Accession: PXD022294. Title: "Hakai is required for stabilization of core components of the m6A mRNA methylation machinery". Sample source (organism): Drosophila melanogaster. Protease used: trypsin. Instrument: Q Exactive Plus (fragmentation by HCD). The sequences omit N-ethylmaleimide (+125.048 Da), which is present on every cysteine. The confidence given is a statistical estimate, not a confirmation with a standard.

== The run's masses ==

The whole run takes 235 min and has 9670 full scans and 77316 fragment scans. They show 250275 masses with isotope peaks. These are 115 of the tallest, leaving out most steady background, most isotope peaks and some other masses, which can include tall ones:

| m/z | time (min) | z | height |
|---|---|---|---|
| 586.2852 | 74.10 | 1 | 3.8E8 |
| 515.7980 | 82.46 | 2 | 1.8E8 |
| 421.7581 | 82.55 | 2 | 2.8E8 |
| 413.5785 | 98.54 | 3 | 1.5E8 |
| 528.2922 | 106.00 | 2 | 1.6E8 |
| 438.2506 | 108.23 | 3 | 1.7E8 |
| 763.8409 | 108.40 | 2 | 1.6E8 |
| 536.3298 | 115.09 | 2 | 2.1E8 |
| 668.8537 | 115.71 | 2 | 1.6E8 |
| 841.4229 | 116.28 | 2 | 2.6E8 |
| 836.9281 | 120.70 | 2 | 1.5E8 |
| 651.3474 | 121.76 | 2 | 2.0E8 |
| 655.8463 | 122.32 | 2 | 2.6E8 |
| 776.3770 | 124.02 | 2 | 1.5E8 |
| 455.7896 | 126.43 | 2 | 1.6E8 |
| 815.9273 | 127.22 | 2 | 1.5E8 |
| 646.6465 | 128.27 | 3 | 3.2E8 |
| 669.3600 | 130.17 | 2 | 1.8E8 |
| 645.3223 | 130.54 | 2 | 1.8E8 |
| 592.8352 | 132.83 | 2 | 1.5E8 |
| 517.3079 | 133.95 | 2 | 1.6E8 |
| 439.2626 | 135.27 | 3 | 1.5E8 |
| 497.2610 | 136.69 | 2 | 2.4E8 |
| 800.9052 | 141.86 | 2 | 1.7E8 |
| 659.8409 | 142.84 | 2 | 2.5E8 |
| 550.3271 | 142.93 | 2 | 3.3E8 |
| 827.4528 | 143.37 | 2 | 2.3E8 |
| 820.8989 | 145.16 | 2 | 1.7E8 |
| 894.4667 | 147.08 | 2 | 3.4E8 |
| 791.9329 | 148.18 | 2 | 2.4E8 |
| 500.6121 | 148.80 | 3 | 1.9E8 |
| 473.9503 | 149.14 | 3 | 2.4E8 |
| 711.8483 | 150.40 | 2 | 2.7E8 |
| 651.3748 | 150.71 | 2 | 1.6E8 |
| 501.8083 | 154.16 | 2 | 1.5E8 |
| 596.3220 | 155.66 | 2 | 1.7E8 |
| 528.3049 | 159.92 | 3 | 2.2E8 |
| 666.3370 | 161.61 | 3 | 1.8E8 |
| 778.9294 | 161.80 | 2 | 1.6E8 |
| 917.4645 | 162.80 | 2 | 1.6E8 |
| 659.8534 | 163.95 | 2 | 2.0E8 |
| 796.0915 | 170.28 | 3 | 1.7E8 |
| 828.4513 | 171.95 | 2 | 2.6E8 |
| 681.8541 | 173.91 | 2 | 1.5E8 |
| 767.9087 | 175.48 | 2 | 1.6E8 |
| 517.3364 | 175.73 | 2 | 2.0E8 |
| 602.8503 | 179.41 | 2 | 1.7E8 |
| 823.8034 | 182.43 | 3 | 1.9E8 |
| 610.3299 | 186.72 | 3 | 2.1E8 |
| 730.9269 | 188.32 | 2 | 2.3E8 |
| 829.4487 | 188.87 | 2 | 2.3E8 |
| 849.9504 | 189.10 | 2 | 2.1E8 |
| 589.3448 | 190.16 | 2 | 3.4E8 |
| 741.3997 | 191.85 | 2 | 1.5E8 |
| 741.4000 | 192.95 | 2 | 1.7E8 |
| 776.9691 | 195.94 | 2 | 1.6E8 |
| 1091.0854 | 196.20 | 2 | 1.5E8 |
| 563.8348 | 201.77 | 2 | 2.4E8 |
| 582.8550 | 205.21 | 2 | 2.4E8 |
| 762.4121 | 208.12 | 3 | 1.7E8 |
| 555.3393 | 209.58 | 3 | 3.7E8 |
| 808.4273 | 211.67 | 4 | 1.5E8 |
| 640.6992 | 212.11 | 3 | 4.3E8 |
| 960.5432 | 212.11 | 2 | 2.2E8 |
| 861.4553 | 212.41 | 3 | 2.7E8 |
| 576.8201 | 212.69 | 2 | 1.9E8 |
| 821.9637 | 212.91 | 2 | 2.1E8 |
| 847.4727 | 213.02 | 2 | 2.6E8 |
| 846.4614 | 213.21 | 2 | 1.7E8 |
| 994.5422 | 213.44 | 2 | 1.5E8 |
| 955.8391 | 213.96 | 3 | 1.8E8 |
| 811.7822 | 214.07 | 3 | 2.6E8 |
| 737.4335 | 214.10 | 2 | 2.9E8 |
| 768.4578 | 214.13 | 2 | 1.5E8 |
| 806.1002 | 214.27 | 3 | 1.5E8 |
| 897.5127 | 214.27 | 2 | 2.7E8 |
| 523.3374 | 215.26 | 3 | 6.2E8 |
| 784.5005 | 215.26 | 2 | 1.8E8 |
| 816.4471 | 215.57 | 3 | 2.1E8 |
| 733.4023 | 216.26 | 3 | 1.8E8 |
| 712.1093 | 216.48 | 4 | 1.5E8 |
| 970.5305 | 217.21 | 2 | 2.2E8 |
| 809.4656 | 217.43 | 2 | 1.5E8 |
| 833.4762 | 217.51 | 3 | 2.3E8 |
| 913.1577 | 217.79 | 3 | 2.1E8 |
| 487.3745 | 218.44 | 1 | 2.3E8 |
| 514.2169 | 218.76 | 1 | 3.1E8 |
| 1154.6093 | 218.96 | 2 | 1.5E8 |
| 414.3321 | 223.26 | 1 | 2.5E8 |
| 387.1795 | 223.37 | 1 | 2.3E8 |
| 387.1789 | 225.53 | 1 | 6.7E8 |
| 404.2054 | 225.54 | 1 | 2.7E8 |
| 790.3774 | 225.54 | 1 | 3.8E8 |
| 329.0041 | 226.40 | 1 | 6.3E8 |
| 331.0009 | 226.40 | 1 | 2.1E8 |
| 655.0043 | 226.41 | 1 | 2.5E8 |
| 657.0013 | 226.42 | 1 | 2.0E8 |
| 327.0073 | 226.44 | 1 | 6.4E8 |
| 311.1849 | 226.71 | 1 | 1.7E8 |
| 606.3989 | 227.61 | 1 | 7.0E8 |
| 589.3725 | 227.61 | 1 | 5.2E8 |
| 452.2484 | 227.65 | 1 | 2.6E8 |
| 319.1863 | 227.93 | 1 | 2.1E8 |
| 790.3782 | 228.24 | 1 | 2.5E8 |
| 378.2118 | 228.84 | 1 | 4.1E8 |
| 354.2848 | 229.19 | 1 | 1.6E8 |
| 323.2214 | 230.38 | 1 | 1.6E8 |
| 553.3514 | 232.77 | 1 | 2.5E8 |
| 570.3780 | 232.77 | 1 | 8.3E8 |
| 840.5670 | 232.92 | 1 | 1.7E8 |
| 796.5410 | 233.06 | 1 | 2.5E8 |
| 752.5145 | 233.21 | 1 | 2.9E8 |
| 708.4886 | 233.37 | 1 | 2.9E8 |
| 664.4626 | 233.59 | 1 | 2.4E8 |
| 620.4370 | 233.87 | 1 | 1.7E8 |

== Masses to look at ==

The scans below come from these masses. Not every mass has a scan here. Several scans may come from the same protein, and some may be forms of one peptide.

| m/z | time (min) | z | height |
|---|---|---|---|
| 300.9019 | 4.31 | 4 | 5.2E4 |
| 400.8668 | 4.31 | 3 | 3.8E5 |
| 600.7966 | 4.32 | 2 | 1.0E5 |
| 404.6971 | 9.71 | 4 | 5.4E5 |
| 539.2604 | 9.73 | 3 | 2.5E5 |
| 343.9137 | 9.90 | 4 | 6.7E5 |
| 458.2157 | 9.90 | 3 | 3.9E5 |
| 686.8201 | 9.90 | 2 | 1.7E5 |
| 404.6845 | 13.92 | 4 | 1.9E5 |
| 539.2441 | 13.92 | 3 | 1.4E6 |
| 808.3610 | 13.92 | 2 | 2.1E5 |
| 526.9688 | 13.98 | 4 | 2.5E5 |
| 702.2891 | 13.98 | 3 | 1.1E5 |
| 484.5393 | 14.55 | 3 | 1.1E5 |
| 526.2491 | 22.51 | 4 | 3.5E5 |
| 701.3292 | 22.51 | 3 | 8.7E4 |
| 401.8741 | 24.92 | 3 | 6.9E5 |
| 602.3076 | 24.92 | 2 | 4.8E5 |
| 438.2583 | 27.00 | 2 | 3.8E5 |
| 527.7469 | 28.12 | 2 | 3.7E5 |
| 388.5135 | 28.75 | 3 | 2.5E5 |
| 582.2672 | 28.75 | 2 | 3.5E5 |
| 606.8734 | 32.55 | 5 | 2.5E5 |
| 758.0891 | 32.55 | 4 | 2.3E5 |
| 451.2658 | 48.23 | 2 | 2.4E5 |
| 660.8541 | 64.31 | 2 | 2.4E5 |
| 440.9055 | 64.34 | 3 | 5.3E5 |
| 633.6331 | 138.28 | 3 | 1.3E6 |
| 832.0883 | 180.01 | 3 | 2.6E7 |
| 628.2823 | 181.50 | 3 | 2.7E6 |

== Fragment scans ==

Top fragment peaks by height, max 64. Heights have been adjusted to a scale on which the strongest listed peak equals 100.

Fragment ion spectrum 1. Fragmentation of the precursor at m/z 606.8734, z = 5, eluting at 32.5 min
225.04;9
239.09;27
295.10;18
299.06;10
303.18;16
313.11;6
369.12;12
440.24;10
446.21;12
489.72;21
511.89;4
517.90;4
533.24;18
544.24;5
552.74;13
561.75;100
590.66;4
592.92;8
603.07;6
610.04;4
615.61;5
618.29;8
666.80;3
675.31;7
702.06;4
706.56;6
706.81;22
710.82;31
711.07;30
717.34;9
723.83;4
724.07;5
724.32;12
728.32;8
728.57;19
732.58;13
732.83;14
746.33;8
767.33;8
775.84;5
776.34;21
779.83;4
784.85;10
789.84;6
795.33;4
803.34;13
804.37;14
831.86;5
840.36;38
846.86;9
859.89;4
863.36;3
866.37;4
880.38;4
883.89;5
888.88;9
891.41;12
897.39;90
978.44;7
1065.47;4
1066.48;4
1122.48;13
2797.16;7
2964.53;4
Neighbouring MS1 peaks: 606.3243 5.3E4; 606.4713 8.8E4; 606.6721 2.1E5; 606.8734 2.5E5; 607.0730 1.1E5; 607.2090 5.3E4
Assignments: 561.75 y10²⁺, 897.39 b17²⁺, 840.36 b16²⁺, 489.72 y8²⁺, 776.34 b15²⁺, 533.24 y9²⁺, 303.18 y2, 732.83 b14²⁺, 804.37 y6, 1122.48 y10, 552.74 y10-H2O²⁺, 446.21 y7²⁺, 891.41 y7, 440.24 y3, 717.34 y5, 888.88 b17-NH3²⁺, 767.33 b15-H2O²⁺, 618.29 y11²⁺, 675.31 y12²⁺, 978.44 y8, 603.07 precursor-NH3⁵⁺, 831.86 b16-NH3²⁺, 1066.48 y9 iso1, 1065.47 y9, 517.90 b15³⁺, 666.80 y12-NH3²⁺
Rank 1: TSSSNDRSDRPSSSSQNIGSSSSNYHQR as its M+2 isotope 90%
Protein: Ciz1 zinc finger protein, isoform A (Ciz1, Q9VT61)

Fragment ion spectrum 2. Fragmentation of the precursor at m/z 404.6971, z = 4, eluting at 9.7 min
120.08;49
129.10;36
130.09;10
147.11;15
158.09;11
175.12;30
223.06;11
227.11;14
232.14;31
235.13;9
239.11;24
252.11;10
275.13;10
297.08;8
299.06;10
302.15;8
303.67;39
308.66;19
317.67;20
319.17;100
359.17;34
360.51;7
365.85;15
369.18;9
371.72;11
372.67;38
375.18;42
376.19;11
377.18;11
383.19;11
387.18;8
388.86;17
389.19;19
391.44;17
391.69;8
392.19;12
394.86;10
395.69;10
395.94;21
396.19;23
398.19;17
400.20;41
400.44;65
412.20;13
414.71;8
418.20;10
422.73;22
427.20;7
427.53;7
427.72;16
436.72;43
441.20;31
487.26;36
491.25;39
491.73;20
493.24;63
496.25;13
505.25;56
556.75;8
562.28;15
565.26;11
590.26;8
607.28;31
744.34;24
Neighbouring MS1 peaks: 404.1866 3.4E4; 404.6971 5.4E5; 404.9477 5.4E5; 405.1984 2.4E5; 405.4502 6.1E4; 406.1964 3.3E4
Assignments: 319.17 y3, 400.44 precursor-NH3⁴⁺, 493.24 y5, 505.25 b8²⁺, 120.08 immonium F, 436.72 b7²⁺, 375.18 b9³⁺, 400.20 precursor-H2O⁴⁺, 372.67 y7²⁺, 487.26 b4, 359.17 b3, 607.28 y6, 232.14 y2, 441.20 y8²⁺, 175.12 y1, 744.34 y7, 239.11 int. TH, 317.67 b5²⁺, 491.73 y9²⁺, 308.66 b5-H2O²⁺, 427.72 b7-H2O²⁺, 562.28 b9²⁺, 227.11 b2-NH3, 496.25 b8-H2O²⁺, 377.18 y10³⁺, 158.09 y1-NH3, 565.26 y10²⁺, 252.11 int. HN, 275.13 int. HH, 235.13 b4-H2O²⁺, 302.15 y3-NH3, 590.26 y6-NH3, 556.75 y10-NH3²⁺
Rank 1: SRDKFTHHNSSSGR 99%
Protein: Ciz1 zinc finger protein, isoform A (Ciz1, Q9VT61)

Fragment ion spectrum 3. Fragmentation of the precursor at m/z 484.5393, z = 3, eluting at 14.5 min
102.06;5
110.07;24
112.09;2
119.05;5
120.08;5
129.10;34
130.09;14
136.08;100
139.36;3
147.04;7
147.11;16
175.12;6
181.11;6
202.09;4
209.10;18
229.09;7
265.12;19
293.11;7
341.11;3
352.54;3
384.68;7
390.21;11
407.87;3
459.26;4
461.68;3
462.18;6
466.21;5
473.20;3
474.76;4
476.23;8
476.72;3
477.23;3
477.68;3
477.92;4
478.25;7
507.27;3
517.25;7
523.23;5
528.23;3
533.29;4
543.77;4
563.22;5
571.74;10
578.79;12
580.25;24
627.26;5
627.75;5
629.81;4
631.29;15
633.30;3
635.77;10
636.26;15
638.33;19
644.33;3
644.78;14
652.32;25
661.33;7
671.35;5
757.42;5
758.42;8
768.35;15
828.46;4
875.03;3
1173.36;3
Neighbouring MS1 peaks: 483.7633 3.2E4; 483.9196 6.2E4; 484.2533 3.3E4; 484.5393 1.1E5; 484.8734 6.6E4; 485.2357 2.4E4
Assignments: 136.08 immonium Y, 580.25 y9²⁺, 110.07 immonium H, 265.12 a2, 631.29 y5, 636.26 y10-NH3²⁺, 768.35 y6, 644.78 y10²⁺, 571.74 y9-NH3²⁺, 635.77 y10-H2O²⁺, 384.68 y6²⁺, 293.11 b2, 229.09 int. NN, 517.25 y4, 175.12 y1, 466.21 y7²⁺, 523.23 y8²⁺, 102.06 immonium E, 112.09 immonium R-NH3
Rank 1: YENNYHNNNNR 99%
Protein: Ciz1 zinc finger protein, isoform A (Ciz1, Q9VT61)
Probable co-eluting peptide: HALANPQSK [z=2] - 147.11 y1, 209.10 b2, 459.26 y4, 507.27 b5, 757.42 y7, 828.46 y8

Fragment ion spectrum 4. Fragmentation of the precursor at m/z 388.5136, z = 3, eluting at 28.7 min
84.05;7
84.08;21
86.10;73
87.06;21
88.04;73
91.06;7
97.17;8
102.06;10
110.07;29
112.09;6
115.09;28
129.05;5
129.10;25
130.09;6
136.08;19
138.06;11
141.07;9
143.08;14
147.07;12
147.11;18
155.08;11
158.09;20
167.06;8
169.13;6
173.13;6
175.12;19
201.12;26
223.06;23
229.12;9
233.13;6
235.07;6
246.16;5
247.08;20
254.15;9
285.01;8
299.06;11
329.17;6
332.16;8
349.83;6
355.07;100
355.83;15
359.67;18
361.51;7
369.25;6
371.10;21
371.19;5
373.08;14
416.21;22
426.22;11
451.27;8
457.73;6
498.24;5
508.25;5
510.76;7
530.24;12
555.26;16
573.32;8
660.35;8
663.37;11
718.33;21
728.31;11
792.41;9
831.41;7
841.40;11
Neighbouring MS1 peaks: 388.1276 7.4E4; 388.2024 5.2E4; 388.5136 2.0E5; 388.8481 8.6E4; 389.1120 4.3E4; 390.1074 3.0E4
Assignments: 86.10 immonium L/I, 110.07 immonium H, 416.21 y6²⁺, 718.33 y5, 87.06 a1, 158.09 a2, 136.08 immonium Y, 175.12 y1, 359.67 y5²⁺, 555.26 y4, 426.22 y3, 102.06 immonium E, 332.16 int. AM(ox)L, 831.41 y6, 84.05 immonium E-H2O, 112.09 immonium R-NH3
Rank 1: NAM(ox)LYENHR 99%
Protein: Ciz1 zinc finger protein, isoform A (Ciz1, Q9VT61)

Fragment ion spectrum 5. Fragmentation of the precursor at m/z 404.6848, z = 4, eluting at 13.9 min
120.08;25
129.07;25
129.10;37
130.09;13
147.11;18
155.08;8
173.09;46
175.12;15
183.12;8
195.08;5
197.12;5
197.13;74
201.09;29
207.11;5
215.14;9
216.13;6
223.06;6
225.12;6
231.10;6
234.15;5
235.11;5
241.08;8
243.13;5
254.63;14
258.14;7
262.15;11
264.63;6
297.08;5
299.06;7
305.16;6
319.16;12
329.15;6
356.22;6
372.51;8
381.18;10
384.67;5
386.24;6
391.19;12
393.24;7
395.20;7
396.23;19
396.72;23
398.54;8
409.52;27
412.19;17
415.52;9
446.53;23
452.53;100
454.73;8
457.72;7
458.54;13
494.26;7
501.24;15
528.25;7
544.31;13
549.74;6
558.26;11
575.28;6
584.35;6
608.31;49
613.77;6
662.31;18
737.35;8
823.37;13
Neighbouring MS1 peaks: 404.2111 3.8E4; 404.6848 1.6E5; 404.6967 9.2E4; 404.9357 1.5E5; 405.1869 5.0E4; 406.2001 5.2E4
Assignments: 501.24 y8²⁺, 175.12 y1, 458.54 y11³⁺, 391.19 y3, 262.15 y2, 558.26 y9²⁺, 215.14 a2, 415.52 y10³⁺, 372.51 y9³⁺, 528.25 y4, 457.72 y7²⁺, 225.12 b2-H2O, 329.15 y5²⁺, 264.63 y4²⁺, 549.74 y9-NH3²⁺, 613.77 y10-H2O²⁺, 384.67 y6-H2O²⁺, 243.13 b2
Rank 1: EIEENSKEEHESR 99%
Protein: Ciz1 zinc finger protein, isoform A (Ciz1, Q9VT61)

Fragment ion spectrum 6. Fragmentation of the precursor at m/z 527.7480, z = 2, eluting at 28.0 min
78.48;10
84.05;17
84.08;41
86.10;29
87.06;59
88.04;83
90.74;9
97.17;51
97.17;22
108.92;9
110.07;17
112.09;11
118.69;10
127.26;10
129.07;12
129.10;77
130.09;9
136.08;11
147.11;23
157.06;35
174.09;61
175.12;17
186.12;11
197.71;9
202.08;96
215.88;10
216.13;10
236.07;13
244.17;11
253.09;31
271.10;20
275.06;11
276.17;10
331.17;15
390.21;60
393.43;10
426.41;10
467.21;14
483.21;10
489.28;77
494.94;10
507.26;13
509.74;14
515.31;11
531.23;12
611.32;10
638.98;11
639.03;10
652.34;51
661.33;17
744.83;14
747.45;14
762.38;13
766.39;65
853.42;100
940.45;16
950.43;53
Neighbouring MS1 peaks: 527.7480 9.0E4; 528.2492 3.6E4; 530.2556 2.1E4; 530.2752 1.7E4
Assignments: 853.42 y7, 202.08 b2, 489.28 y4, 766.39 y6, 174.09 a2, 390.21 y3, 87.06 a1, 652.34 y5, 271.10 b3-H2O, 175.12 y1, 940.45 y8, 136.08 immonium Y, 112.09 immonium R-NH3, 276.17 y2
Rank 1: NSSNYVNTR 99%
Protein: Ciz1 zinc finger protein, isoform A (Ciz1, Q9VT61)

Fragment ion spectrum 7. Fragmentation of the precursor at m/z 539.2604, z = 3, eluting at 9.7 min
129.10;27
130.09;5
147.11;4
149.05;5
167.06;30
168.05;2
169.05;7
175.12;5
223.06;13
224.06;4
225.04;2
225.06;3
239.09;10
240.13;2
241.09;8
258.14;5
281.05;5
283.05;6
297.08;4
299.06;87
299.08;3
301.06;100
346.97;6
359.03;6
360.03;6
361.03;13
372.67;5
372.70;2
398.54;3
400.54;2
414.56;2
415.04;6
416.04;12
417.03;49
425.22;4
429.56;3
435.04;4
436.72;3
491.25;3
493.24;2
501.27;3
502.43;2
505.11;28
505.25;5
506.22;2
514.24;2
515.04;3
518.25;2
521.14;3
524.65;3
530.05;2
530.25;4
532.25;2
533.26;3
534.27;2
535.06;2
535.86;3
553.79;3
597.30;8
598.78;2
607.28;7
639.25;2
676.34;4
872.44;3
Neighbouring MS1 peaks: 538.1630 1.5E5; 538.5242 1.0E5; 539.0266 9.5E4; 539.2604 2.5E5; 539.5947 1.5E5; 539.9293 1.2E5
Same neutral mass as scan 2, in a different charge state and at about the same time. Recurring here: that scan's b7²⁺, b8²⁺, y1, y5, y6 and y7²⁺.
Assignments: 607.28 y6, 505.25 b8²⁺, 175.12 y1, 372.67 y7²⁺, 533.26 precursor-H2O³⁺, 872.44 b7, 436.72 b7²⁺, 493.24 y5
Rank 1: SRDKFTHHNSSSGR 90%
Protein: Ciz1 zinc finger protein, isoform A (Ciz1, Q9VT61)

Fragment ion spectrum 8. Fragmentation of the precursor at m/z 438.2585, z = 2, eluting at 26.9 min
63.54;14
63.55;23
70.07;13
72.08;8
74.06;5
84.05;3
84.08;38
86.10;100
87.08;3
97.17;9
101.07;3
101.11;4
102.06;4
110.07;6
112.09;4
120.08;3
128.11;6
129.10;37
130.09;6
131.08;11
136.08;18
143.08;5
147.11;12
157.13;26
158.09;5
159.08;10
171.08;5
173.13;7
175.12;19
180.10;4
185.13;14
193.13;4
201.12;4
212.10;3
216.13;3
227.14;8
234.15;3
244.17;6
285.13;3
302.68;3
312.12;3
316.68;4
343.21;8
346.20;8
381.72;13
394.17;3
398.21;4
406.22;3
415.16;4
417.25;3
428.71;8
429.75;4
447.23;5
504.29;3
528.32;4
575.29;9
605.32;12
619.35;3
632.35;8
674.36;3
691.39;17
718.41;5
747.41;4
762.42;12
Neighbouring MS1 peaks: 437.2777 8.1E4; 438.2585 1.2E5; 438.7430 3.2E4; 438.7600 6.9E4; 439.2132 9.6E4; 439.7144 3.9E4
Assignments: 86.10 immonium L/I, 84.08 immonium K-NH3, 129.10 y1-H2O, 157.13 a2, 136.08 immonium Y, 691.39 y5, 185.13 b2, 70.07 immonium P, 381.72 y6²⁺, 762.42 y6, 147.11 y1, 346.20 y5²⁺, 632.35 b5, 227.14 y2-NH3, 130.09 y1-NH3, 244.17 y2, 101.11 immonium K, 528.32 y4, 112.09 immonium R-NH3, 429.75 precursor-NH3²⁺, 316.68 b5²⁺, 101.07 immonium Q, 674.36 y5-NH3, 504.29 b4, 84.05 immonium Q-NH3
Rank 1: LAYRQPK 99%
Protein: Ciz1 zinc finger protein, isoform A (Ciz1, Q9VT61)

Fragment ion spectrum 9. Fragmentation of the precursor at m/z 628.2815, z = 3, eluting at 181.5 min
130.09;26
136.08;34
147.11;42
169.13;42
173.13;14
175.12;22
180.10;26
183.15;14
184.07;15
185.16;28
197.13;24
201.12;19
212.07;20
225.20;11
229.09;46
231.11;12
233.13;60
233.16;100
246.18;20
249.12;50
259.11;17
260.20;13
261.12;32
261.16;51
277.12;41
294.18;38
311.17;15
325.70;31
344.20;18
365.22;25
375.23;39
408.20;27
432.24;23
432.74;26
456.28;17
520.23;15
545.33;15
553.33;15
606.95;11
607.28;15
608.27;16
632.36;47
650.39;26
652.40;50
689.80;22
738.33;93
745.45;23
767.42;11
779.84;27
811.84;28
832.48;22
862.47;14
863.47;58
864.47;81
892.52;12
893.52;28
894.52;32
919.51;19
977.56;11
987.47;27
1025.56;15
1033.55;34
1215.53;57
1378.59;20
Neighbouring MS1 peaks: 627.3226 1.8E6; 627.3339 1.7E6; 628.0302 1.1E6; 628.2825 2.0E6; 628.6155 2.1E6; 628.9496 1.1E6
Assignments: 233.16 a2, 738.33 y11²⁺, 1215.53 y9, 261.16 b2, 147.11 y1, 294.18 y2, 136.08 immonium Y, 811.84 y12²⁺, 779.84 y12-CH4SO²⁺, 987.47 y8, 408.20 b3, 130.09 y1-NH3, 365.22 y3, 689.80 y10²⁺, 1378.59 y10, 344.20 b3-CH4SO, 608.27 y9²⁺, 607.28 precursor-CH4SO³⁺ iso1, 606.95 precursor-CH4SO³⁺
Rank 1: FLM(ox)PYCGSCHLAFK 99%
Protein: Ciz1 zinc finger protein, isoform A (Ciz1, Q9VT61)

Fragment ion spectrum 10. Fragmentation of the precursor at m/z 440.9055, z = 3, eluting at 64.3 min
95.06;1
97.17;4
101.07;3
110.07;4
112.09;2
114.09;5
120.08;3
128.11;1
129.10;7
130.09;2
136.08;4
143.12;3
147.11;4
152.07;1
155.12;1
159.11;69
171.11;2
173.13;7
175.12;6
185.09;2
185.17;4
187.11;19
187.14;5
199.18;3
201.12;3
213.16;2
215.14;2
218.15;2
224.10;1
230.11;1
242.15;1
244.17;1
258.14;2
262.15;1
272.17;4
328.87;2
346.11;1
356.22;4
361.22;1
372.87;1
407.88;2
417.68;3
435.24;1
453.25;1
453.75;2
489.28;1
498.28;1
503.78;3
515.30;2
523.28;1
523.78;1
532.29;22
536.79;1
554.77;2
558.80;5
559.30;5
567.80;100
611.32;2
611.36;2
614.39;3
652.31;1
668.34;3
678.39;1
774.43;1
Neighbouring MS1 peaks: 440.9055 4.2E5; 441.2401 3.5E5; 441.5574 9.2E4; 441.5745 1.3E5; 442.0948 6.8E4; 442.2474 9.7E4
Assignments: 567.80 y10²⁺, 159.11 a2, 532.29 y9²⁺, 187.11 b2, 173.13 int. IS-CO, 175.12 y1, 559.30 y10-NH3²⁺, 558.80 y10-H2O²⁺, 136.08 immonium Y, 272.17 y2, 201.12 int. IS, 503.78 y8²⁺, 143.12 int. VA-CO, 171.11 int. VA, 611.36 y5-NH3, 515.30 y4, 112.09 immonium R-NH3, 258.14 b3, 774.43 y6-NH3, 498.28 y4-NH3, 523.78 y9-H2O²⁺ iso1, 523.28 y9-H2O²⁺, 453.25 y7²⁺, 230.11 int. AGT
Rank 1: SVAGTNYISRPR 99%
Protein: Ciz1 zinc finger protein, isoform A (Ciz1, Q9VT61)

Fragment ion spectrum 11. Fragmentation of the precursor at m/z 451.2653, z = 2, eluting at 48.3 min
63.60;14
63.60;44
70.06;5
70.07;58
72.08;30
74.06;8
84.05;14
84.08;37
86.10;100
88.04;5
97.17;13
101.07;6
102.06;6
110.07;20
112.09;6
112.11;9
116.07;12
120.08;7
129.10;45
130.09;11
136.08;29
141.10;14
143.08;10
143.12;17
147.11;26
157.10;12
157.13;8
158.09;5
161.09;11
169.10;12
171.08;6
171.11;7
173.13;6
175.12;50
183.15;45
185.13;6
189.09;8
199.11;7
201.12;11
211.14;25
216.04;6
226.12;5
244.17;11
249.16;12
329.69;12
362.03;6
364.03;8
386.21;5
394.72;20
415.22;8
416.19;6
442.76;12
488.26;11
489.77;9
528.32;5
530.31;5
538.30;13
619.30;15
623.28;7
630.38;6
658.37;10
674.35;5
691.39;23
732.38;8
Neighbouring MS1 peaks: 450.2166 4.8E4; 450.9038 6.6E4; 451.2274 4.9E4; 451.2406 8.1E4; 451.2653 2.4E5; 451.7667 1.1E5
Assignments: 86.10 immonium L/I, 70.07 immonium P, 129.10 y1-H2O, 183.15 a2, 84.08 immonium K-NH3, 136.08 immonium Y, 147.11 y1, 211.14 b2, 691.39 y5, 84.05 immonium Q-NH3, 329.69 b5²⁺, 442.76 precursor-NH3²⁺, 130.09 y1-NH3, 244.17 y2, 658.37 b5, 112.11 a1, 112.09 immonium R-NH3, 101.07 immonium Q, 630.38 a5, 528.32 y4, 530.31 b4
Rank 1: (+26)-LAYRQPK 35%
Protein: Ciz1 zinc finger protein, isoform A (Ciz1, Q9VT61), if the peptide is right

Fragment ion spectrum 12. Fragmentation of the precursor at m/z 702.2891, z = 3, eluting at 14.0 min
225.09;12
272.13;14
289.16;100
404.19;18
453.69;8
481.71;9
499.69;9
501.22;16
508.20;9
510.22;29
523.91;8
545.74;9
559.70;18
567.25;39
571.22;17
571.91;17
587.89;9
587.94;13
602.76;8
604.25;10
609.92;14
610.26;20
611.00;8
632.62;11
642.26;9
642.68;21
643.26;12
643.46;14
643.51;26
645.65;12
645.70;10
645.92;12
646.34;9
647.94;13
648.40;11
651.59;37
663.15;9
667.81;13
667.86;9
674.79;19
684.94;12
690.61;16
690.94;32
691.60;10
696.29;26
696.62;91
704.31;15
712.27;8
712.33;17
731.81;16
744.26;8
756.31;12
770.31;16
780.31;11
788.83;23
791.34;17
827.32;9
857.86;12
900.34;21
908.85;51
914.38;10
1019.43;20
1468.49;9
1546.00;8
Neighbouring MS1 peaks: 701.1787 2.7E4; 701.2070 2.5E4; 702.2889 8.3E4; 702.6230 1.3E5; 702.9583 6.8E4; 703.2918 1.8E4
Assignments: 289.16 y2, 696.62 precursor-NH3³⁺, 908.85 b18²⁺, 567.25 y4, 510.22 y9²⁺, 696.29 precursor-H2O³⁺, 788.83 y16²⁺, 900.34 b18-NH3²⁺, 1019.43 y9, 610.26 y18³⁺ iso1, 674.79 y14²⁺, 404.19 y3, 791.34 y6, 571.91 y17³⁺, 731.81 y15²⁺, 704.31 y5, 272.13 y2-NH3, 609.92 y18³⁺, 647.94 y19³⁺, 643.26 b5, 780.31 y16-NH3²⁺, 914.38 y18²⁺, 508.20 b10²⁺, 545.74 y10²⁺, 499.69 b10-NH3²⁺, 481.71 y8²⁺, 602.76 y12²⁺
Rank 1: YNNHNNSGGGAGGNSHYDNR 99%
Protein: Ciz1 zinc finger protein, isoform A (Ciz1, Q9VT61)

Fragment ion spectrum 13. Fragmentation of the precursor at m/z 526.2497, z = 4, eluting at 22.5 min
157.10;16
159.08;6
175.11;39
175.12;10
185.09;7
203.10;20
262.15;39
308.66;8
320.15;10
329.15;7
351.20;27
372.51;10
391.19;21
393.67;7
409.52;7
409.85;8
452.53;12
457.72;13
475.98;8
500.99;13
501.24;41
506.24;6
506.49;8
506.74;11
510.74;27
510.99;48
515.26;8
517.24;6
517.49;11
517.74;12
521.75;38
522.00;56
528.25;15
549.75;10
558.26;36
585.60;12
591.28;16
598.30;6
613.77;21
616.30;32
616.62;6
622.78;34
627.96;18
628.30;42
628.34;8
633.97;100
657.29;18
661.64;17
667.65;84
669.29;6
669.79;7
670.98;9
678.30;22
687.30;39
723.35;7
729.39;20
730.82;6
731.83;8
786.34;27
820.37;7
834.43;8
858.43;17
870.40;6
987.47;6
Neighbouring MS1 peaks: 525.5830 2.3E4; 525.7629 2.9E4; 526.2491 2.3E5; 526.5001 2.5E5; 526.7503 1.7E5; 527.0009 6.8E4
Against scan 5, this peptide measures about 486.26 Da heavier. Recurring here: scan 5's y2, y3, y4, y5²⁺, y7²⁺, y8²⁺, y9²⁺ and y9³⁺. Moved by the same mass: scan 5's b2 to 729.39 (b6 here).
Assignments: 633.97 y15³⁺, 667.65 y16³⁺, 522.00 precursor-NH3⁴⁺, 501.24 y8²⁺, 687.30 y11²⁺, 175.11 a2, 262.15 y2, 521.75 precursor-H2O⁴⁺, 558.26 y9²⁺, 622.78 y10²⁺, 616.30 b5, 786.34 y6, 678.30 y11-H2O²⁺, 613.77 y10-H2O²⁺, 391.19 y3, 203.10 b2, 729.39 b6, 657.29 y5, 858.43 b7, 591.28 y14³⁺, 528.25 y4, 457.72 y7²⁺, 500.99 y16⁴⁺, 549.75 y9-NH3²⁺, 175.12 y1, 372.51 y9³⁺, 320.15 y5-H2O²⁺, 308.66 b5²⁺, 515.26 int. TQRE, 185.09 b2-H2O, 723.35 b12²⁺, 393.67 y6²⁺, 329.15 y5²⁺, 598.30 b5-H2O, 987.47 b8
Rank 1: TTQREIEENSKEEHESR 99%
Protein: Ciz1 zinc finger protein, isoform A (Ciz1, Q9VT61)

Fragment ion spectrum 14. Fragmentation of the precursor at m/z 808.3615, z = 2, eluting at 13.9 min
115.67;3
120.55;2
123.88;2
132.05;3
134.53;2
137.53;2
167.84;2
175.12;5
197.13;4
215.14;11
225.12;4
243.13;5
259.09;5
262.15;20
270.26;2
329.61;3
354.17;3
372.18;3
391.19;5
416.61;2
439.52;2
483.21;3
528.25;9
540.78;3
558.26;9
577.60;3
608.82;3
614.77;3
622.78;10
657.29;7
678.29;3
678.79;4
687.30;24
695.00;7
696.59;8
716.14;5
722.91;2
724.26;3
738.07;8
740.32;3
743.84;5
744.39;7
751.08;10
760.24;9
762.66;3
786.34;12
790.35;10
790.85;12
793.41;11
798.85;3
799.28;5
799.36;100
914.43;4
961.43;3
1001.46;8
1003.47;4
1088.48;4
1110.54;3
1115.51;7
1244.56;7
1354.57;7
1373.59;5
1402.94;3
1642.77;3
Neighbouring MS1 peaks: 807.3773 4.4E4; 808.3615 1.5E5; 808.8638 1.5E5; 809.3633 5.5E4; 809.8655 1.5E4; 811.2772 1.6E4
The same neutral mass as scan 5, at another charge and at about the same time. Recurring here: that scan's b2, y1, y2, y3, y4 and y9²⁺.
Assignments: 799.36 precursor-H2O²⁺, 687.30 y11²⁺, 262.15 y2, 786.34 y6, 215.14 a2, 622.78 y10²⁺, 528.25 y4, 558.26 y9²⁺, 1001.46 y8, 1354.57 b11, 657.29 y5, 1115.51 y9, 1244.56 y10, 259.09 int. EE, 1373.59 y11, 175.12 y1, 743.84 y12²⁺, 243.13 b2, 391.19 y3, 225.12 b2-H2O, 914.43 y7, 1088.48 b9, 678.79 y11-NH3²⁺, 678.29 y11-H2O²⁺, 354.17 b3-H2O, 372.18 b3, 483.21 b4-H2O
Rank 1: EIEENSKEEHESR 99%
Protein: Ciz1 zinc finger protein, isoform A (Ciz1, Q9VT61)

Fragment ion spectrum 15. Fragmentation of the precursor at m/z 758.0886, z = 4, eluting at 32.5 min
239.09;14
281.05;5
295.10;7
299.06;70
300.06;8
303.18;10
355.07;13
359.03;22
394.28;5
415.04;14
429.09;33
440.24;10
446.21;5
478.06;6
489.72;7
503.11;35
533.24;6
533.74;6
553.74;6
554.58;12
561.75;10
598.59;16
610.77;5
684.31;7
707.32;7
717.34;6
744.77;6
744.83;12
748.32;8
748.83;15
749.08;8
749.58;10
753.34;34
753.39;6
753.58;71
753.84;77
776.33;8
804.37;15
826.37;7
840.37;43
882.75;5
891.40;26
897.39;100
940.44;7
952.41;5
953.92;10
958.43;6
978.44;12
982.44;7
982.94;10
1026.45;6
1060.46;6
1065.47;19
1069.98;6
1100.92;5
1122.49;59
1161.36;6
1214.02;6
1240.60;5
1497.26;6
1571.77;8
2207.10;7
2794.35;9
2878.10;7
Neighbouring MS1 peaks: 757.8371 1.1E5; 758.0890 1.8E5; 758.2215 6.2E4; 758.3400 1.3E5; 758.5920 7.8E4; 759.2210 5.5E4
Assignments: 897.39 b17²⁺, 753.84 precursor-NH3⁴⁺ iso1, 753.58 precursor-NH3⁴⁺, 1122.49 y10, 840.37 b16²⁺, 753.34 precursor-H2O⁴⁺, 891.40 y7, 1065.47 y9, 598.59 b17³⁺, 804.37 y6, 978.44 y8, 303.18 y2, 440.24 y3, 982.94 b19²⁺ iso1, 561.75 y10²⁺, 953.92 b18²⁺, 748.32 b7, 776.33 b15²⁺, 982.44 b19²⁺, 489.72 y8²⁺, 826.37 y15²⁺, 684.31 b20³⁺, 553.74 b10²⁺, 1060.46 b21-H2O²⁺, 717.34 y5, 533.74 y9²⁺ iso1, 533.24 y9²⁺, 446.21 y7²⁺
Rank 1: TSSSNDRSDRPSSSSQNIGSSSSNYHQR as its M+1 isotope 99%
Protein: Ciz1 zinc finger protein, isoform A (Ciz1, Q9VT61)

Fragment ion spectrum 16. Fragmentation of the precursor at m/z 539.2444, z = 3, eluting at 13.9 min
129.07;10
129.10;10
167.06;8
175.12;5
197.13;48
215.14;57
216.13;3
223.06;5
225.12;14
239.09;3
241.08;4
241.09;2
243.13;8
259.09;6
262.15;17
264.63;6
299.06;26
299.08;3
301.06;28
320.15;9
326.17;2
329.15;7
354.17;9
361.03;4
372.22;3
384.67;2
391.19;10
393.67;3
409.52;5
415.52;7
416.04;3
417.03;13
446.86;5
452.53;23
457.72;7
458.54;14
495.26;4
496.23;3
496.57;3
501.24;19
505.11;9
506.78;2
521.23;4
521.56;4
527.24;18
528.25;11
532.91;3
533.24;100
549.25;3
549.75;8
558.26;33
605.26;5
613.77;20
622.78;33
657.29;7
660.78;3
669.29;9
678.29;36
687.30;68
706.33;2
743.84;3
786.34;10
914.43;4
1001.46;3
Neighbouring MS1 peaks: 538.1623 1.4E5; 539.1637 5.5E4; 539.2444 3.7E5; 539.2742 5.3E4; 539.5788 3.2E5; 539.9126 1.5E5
Same neutral mass as scan 5, at another charge and at about the same time. The peaks in common include that scan's y4, y4²⁺, y5²⁺, y7²⁺, y8²⁺, y9²⁺, y10³⁺ and y11³⁺.
Assignments: 533.24 precursor-H2O³⁺, 687.30 y11²⁺, 215.14 a2, 678.29 y11-H2O²⁺, 622.78 y10²⁺, 558.26 y9²⁺, 613.77 y10-H2O²⁺, 501.24 y8²⁺, 262.15 y2, 225.12 b2-H2O, 458.54 y11³⁺, 528.25 y4, 391.19 y3, 786.34 y6, 320.15 y5-H2O²⁺, 354.17 b3-H2O, 243.13 b2, 549.75 y9-NH3²⁺, 457.72 y7²⁺, 657.29 y5, 329.15 y5²⁺, 415.52 y10³⁺, 264.63 y4²⁺, 259.09 int. EE, 175.12 y1, 241.08 int. EE-H2O, 914.43 y7, 743.84 y12²⁺, 496.57 y12³⁺ iso1, 549.25 y9-H2O²⁺, 496.23 y12³⁺, 1001.46 y8, 216.13 int. SK, 393.67 y6²⁺, 384.67 y6-H2O²⁺
Rank 1: EIEENSKEEHESR 99%
Protein: Ciz1 zinc finger protein, isoform A (Ciz1, Q9VT61)

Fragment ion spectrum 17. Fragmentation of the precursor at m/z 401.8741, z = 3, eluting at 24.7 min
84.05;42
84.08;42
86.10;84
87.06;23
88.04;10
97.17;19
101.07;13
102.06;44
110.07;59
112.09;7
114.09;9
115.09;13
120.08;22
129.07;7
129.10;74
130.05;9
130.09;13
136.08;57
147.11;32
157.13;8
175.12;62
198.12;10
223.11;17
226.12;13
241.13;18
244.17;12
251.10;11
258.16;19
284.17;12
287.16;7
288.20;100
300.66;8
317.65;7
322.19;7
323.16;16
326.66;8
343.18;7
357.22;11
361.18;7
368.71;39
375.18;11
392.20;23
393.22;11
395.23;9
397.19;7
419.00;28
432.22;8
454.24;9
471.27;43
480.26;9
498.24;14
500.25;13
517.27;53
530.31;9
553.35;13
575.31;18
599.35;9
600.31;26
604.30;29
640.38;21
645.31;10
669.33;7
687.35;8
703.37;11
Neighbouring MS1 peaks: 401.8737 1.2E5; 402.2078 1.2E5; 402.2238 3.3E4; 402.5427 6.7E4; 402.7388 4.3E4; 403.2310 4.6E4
Assignments: 288.20 y2, 86.10 immonium L/I, 175.12 y1, 517.27 y4, 102.06 immonium E, 471.27 b4, 84.05 immonium E-H2O, 604.30 y5, 600.31 b5, 87.06 immonium N, 258.16 b2, 241.13 b2-NH3, 500.25 y4-NH3, 357.22 b3, 88.04 immonium D, 454.24 b4-NH3, 687.35 b6, 300.66 b5²⁺, 669.33 b6-H2O, 112.09 immonium R-NH3
Rank 1: TRVNESNDLR 99%
Protein: Ciz1 zinc finger protein, isoform A (Ciz1, Q9VT61)

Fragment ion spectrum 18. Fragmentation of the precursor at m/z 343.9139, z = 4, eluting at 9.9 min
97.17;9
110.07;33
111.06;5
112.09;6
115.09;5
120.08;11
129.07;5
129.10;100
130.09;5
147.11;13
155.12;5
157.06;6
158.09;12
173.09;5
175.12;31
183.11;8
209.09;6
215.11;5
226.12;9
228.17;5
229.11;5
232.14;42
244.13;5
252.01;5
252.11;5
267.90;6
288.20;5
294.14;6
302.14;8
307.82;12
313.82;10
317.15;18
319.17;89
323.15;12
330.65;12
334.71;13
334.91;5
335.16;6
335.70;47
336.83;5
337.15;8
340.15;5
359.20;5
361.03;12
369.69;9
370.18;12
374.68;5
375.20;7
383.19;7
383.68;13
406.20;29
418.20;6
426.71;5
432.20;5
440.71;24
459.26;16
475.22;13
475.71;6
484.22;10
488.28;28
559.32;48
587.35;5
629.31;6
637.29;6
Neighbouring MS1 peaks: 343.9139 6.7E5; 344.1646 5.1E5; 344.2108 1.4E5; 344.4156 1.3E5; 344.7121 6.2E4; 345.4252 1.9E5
Compared with scan 2, this peptide measures about 243.13 Da lighter. The peaks in common include that scan's y1, y2 and y3. Moved by the same mass, divided by the ion's charge: that scan's b4 to 244.13 (b2 here), b8²⁺ to 383.68 (b6²⁺ here), b9²⁺ to 440.71 (b7²⁺ here), b9³⁺ to 294.14 (b7³⁺ here).
Assignments: 319.17 y3, 232.14 y2, 110.07 immonium H, 175.12 y1, 406.20 y4, 440.71 b7²⁺, 383.68 b6²⁺, 475.22 b4-NH3, 158.09 y1-NH3, 323.15 b8³⁺, 120.08 immonium F, 484.22 b8²⁺, 226.12 b2-H2O, 302.14 y3-NH3, 112.09 immonium R-NH3, 475.71 b8-NH3²⁺, 629.31 b5, 294.14 b7³⁺, 244.13 b2, 432.20 b7-NH3²⁺, 252.11 int. HN, 374.68 b6-H2O²⁺, 215.11 y2-NH3
Rank 1: DKFTHHNSSSGR 98%
Protein: Ciz1 zinc finger protein, isoform A (Ciz1, Q9VT61)

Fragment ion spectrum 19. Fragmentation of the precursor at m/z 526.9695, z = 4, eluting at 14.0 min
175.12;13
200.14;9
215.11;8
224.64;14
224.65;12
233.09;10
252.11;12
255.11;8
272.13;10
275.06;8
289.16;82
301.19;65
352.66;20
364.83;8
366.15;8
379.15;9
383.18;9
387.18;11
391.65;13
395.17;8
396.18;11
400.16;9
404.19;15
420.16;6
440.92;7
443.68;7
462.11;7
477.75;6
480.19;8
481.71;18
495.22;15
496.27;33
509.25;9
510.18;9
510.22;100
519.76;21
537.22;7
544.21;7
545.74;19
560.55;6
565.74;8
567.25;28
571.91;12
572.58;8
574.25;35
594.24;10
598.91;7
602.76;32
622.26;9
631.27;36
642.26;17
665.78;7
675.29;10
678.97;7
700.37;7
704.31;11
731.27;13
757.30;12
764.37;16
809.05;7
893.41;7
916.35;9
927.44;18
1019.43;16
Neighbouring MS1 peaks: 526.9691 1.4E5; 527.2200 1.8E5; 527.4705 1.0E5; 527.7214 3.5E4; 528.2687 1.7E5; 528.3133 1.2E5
Same neutral mass as scan 12, in a different charge state and at about the same time. Recurring here: that scan's y4, y5, y8²⁺, y9, y9²⁺, y10²⁺, y12²⁺ and y17³⁺.
Assignments: 510.22 y9²⁺, 289.16 y2, 631.27 y13²⁺, 574.25 y11²⁺, 602.76 y12²⁺, 567.25 y4, 352.66 y5²⁺, 545.74 y10²⁺, 481.71 y8²⁺, 1019.43 y9, 404.19 y3, 175.12 y1, 252.11 int. NH, 757.30 b6, 571.91 y17³⁺, 396.18 y6²⁺, 704.31 y5, 594.24 y12-NH3²⁺, 272.13 y2-NH3, 622.26 y13-H2O²⁺, 379.15 b6²⁺, 565.74 y11-NH3²⁺, 366.15 int. NNH, 480.19 int. NNHN, 537.22 y10-NH3²⁺, 665.78 y14-H2O²⁺
Rank 1: YNNHNNSGGGAGGNSHYDNR 99%
Protein: Ciz1 zinc finger protein, isoform A (Ciz1, Q9VT61)

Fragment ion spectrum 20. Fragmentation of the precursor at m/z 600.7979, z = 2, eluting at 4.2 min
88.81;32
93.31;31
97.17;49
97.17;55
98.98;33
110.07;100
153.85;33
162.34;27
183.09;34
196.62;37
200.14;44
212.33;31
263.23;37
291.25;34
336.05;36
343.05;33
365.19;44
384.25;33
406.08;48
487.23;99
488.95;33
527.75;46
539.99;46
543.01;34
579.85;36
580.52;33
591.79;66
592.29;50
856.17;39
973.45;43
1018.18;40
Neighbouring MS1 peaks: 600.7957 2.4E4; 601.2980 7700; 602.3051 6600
Assignments: 110.07 immonium H, 487.23 y8²⁺, 591.79 precursor-H2O²⁺, 592.29 precursor-NH3²⁺, 527.75 b9²⁺, 200.14 a2, 365.19 b3, 973.45 y8
Rank 1: NLHQASEHHK 85%
Protein: Ciz1 zinc finger protein, isoform A (Ciz1, Q9VT61)

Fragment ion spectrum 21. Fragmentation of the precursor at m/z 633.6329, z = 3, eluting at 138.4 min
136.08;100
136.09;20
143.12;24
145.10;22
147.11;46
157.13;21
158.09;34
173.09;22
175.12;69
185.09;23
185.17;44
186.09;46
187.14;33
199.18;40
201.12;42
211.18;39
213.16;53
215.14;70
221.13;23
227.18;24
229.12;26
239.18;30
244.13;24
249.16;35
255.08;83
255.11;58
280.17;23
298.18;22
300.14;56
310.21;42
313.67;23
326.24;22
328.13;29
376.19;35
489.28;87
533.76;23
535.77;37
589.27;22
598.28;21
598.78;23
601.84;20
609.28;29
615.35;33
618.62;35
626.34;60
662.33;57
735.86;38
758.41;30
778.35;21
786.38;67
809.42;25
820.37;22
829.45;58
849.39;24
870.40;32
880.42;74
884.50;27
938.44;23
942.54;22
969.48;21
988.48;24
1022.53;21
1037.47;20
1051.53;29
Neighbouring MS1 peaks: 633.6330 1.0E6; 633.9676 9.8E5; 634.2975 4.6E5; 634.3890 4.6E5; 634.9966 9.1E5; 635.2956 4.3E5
Assignments: 136.08 immonium Y, 489.28 y4, 175.12 y1, 786.38 y12²⁺, 626.34 y5, 662.33 y10²⁺, 300.14 a2, 735.86 y11²⁺, 376.19 y3, 158.09 y1-NH3, 328.13 b2, 313.67 y5²⁺, 533.76 y8²⁺, 598.78 y9²⁺ iso1, 589.27 y9-H2O²⁺, 598.28 y9²⁺
Rank 1: CVTFKEYNYHLNSR 99%
Protein: Ciz1 zinc finger protein, isoform A (Ciz1, Q9VT61)
Probable co-eluting peptide: LVLIASNTPALR [z=2] - 213.16 b2, 326.24 b3, 758.41 y7, 829.45 y8, 942.54 y9

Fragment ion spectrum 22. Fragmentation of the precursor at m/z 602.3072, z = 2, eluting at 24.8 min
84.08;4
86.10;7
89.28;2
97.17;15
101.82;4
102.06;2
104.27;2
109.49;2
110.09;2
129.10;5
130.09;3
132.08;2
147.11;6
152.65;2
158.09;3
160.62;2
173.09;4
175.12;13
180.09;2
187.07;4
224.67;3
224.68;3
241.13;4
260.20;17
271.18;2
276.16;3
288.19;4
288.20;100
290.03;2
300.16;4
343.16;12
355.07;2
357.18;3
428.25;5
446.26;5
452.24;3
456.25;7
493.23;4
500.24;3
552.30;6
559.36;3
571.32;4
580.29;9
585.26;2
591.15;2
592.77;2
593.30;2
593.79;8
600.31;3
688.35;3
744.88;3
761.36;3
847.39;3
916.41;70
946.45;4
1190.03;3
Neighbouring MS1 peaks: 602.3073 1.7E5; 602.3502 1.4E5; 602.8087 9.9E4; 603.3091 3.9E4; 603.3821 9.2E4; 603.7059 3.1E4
The same neutral mass as scan 17, at another charge and at about the same time. The peaks in common include scan 17's b5, y1 and y2.
Assignments: 288.20 y2, 916.41 b8, 175.12 y1, 343.16 int. VNE, 593.79 precursor-NH3²⁺, 86.10 immonium L/I, 241.13 b2-NH3, 946.45 y8, 600.31 b5, 500.24 y4-NH3, 158.09 y1-NH3, 847.39 y7, 102.06 immonium E, 271.18 y2-NH3, 593.30 precursor-H2O²⁺
Rank 1: TRVNESNDLR 99%
Protein: Ciz1 zinc finger protein, isoform A (Ciz1, Q9VT61)

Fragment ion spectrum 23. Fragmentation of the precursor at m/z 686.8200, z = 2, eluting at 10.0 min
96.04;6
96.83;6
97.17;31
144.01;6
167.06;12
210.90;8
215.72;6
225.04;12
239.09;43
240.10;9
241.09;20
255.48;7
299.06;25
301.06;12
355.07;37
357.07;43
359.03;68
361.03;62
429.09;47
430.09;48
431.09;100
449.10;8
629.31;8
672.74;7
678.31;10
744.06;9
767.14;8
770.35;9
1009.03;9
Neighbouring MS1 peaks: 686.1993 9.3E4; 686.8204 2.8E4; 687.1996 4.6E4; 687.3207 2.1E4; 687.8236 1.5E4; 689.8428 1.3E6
Assignments: 678.31 precursor-NH3²⁺, 629.31 b5
Rank 1: DKFTHHNSSSGR 60%
Protein: Ciz1 zinc finger protein, isoform A (Ciz1, Q9VT61), if the peptide is right

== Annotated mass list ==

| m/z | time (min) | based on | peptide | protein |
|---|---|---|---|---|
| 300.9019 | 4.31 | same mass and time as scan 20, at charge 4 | NLHQASEHHK | Ciz1 |
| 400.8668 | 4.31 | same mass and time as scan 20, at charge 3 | NLHQASEHHK | Ciz1 |
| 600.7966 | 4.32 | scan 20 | NLHQASEHHK | Ciz1 |
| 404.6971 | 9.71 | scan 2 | SRDKFTHHNSSSGR | Ciz1 |
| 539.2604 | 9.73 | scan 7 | SRDKFTHHNSSSGR | Ciz1 |
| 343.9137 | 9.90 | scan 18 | DKFTHHNSSSGR | Ciz1 |
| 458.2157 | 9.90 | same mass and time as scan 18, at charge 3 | DKFTHHNSSSGR | Ciz1 |
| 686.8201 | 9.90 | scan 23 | DKFTHHNSSSGR (uncertain) | Ciz1, if the peptide is right |
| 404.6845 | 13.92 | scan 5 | EIEENSKEEHESR | Ciz1 |
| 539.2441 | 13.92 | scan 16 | EIEENSKEEHESR | Ciz1 |
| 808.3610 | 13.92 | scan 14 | EIEENSKEEHESR | Ciz1 |
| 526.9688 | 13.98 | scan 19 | YNNHNNSGGGAGGNSHYDNR | Ciz1 |
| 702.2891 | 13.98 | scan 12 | YNNHNNSGGGAGGNSHYDNR | Ciz1 |
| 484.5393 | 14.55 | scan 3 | YENNYHNNNNR | Ciz1 |
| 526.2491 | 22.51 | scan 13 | TTQREIEENSKEEHESR | Ciz1 |
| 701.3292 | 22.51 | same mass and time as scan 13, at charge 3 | TTQREIEENSKEEHESR | Ciz1 |
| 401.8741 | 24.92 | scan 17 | TRVNESNDLR | Ciz1 |
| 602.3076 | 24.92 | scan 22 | TRVNESNDLR | Ciz1 |
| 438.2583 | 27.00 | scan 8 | LAYRQPK | Ciz1 |
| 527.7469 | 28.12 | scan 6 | NSSNYVNTR | Ciz1 |
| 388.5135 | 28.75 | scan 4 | NAM(ox)LYENHR | Ciz1 |
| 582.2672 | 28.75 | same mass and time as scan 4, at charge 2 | NAM(ox)LYENHR | Ciz1 |
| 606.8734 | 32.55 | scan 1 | TSSSNDRSDRPSSSSQNIGSSSSNYHQR as its M+2 isotope | Ciz1 |
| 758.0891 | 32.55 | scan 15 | TSSSNDRSDRPSSSSQNIGSSSSNYHQR as its M+1 isotope | Ciz1 |
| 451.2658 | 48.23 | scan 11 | (+26)-LAYRQPK (only a guess) | Ciz1, if the peptide is right |
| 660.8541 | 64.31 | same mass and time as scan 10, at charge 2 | SVAGTNYISRPR | Ciz1 |
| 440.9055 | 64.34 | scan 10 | SVAGTNYISRPR | Ciz1 |
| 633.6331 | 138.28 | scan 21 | CVTFKEYNYHLNSR | Ciz1 |
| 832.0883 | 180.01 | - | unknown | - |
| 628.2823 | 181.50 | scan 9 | FLM(ox)PYCGSCHLAFK | Ciz1 |

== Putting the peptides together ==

- Scans 1, 2, 3, 4, 5, 6, 7, 8, 9, 10, 12, 13, 14, 15, 16, 17, 18, 19, 20, 21 and 22: 15 peptides of Ciz1 zinc finger protein, isoform A (Ciz1, Q9VT61). These scans cover residues 24-32, 44-88, 121-148, 191-202, 226-235, 483-496, 522-538, 545-561 and 566-588 of its 919 residues. Scans 11 and 23 may belong here too.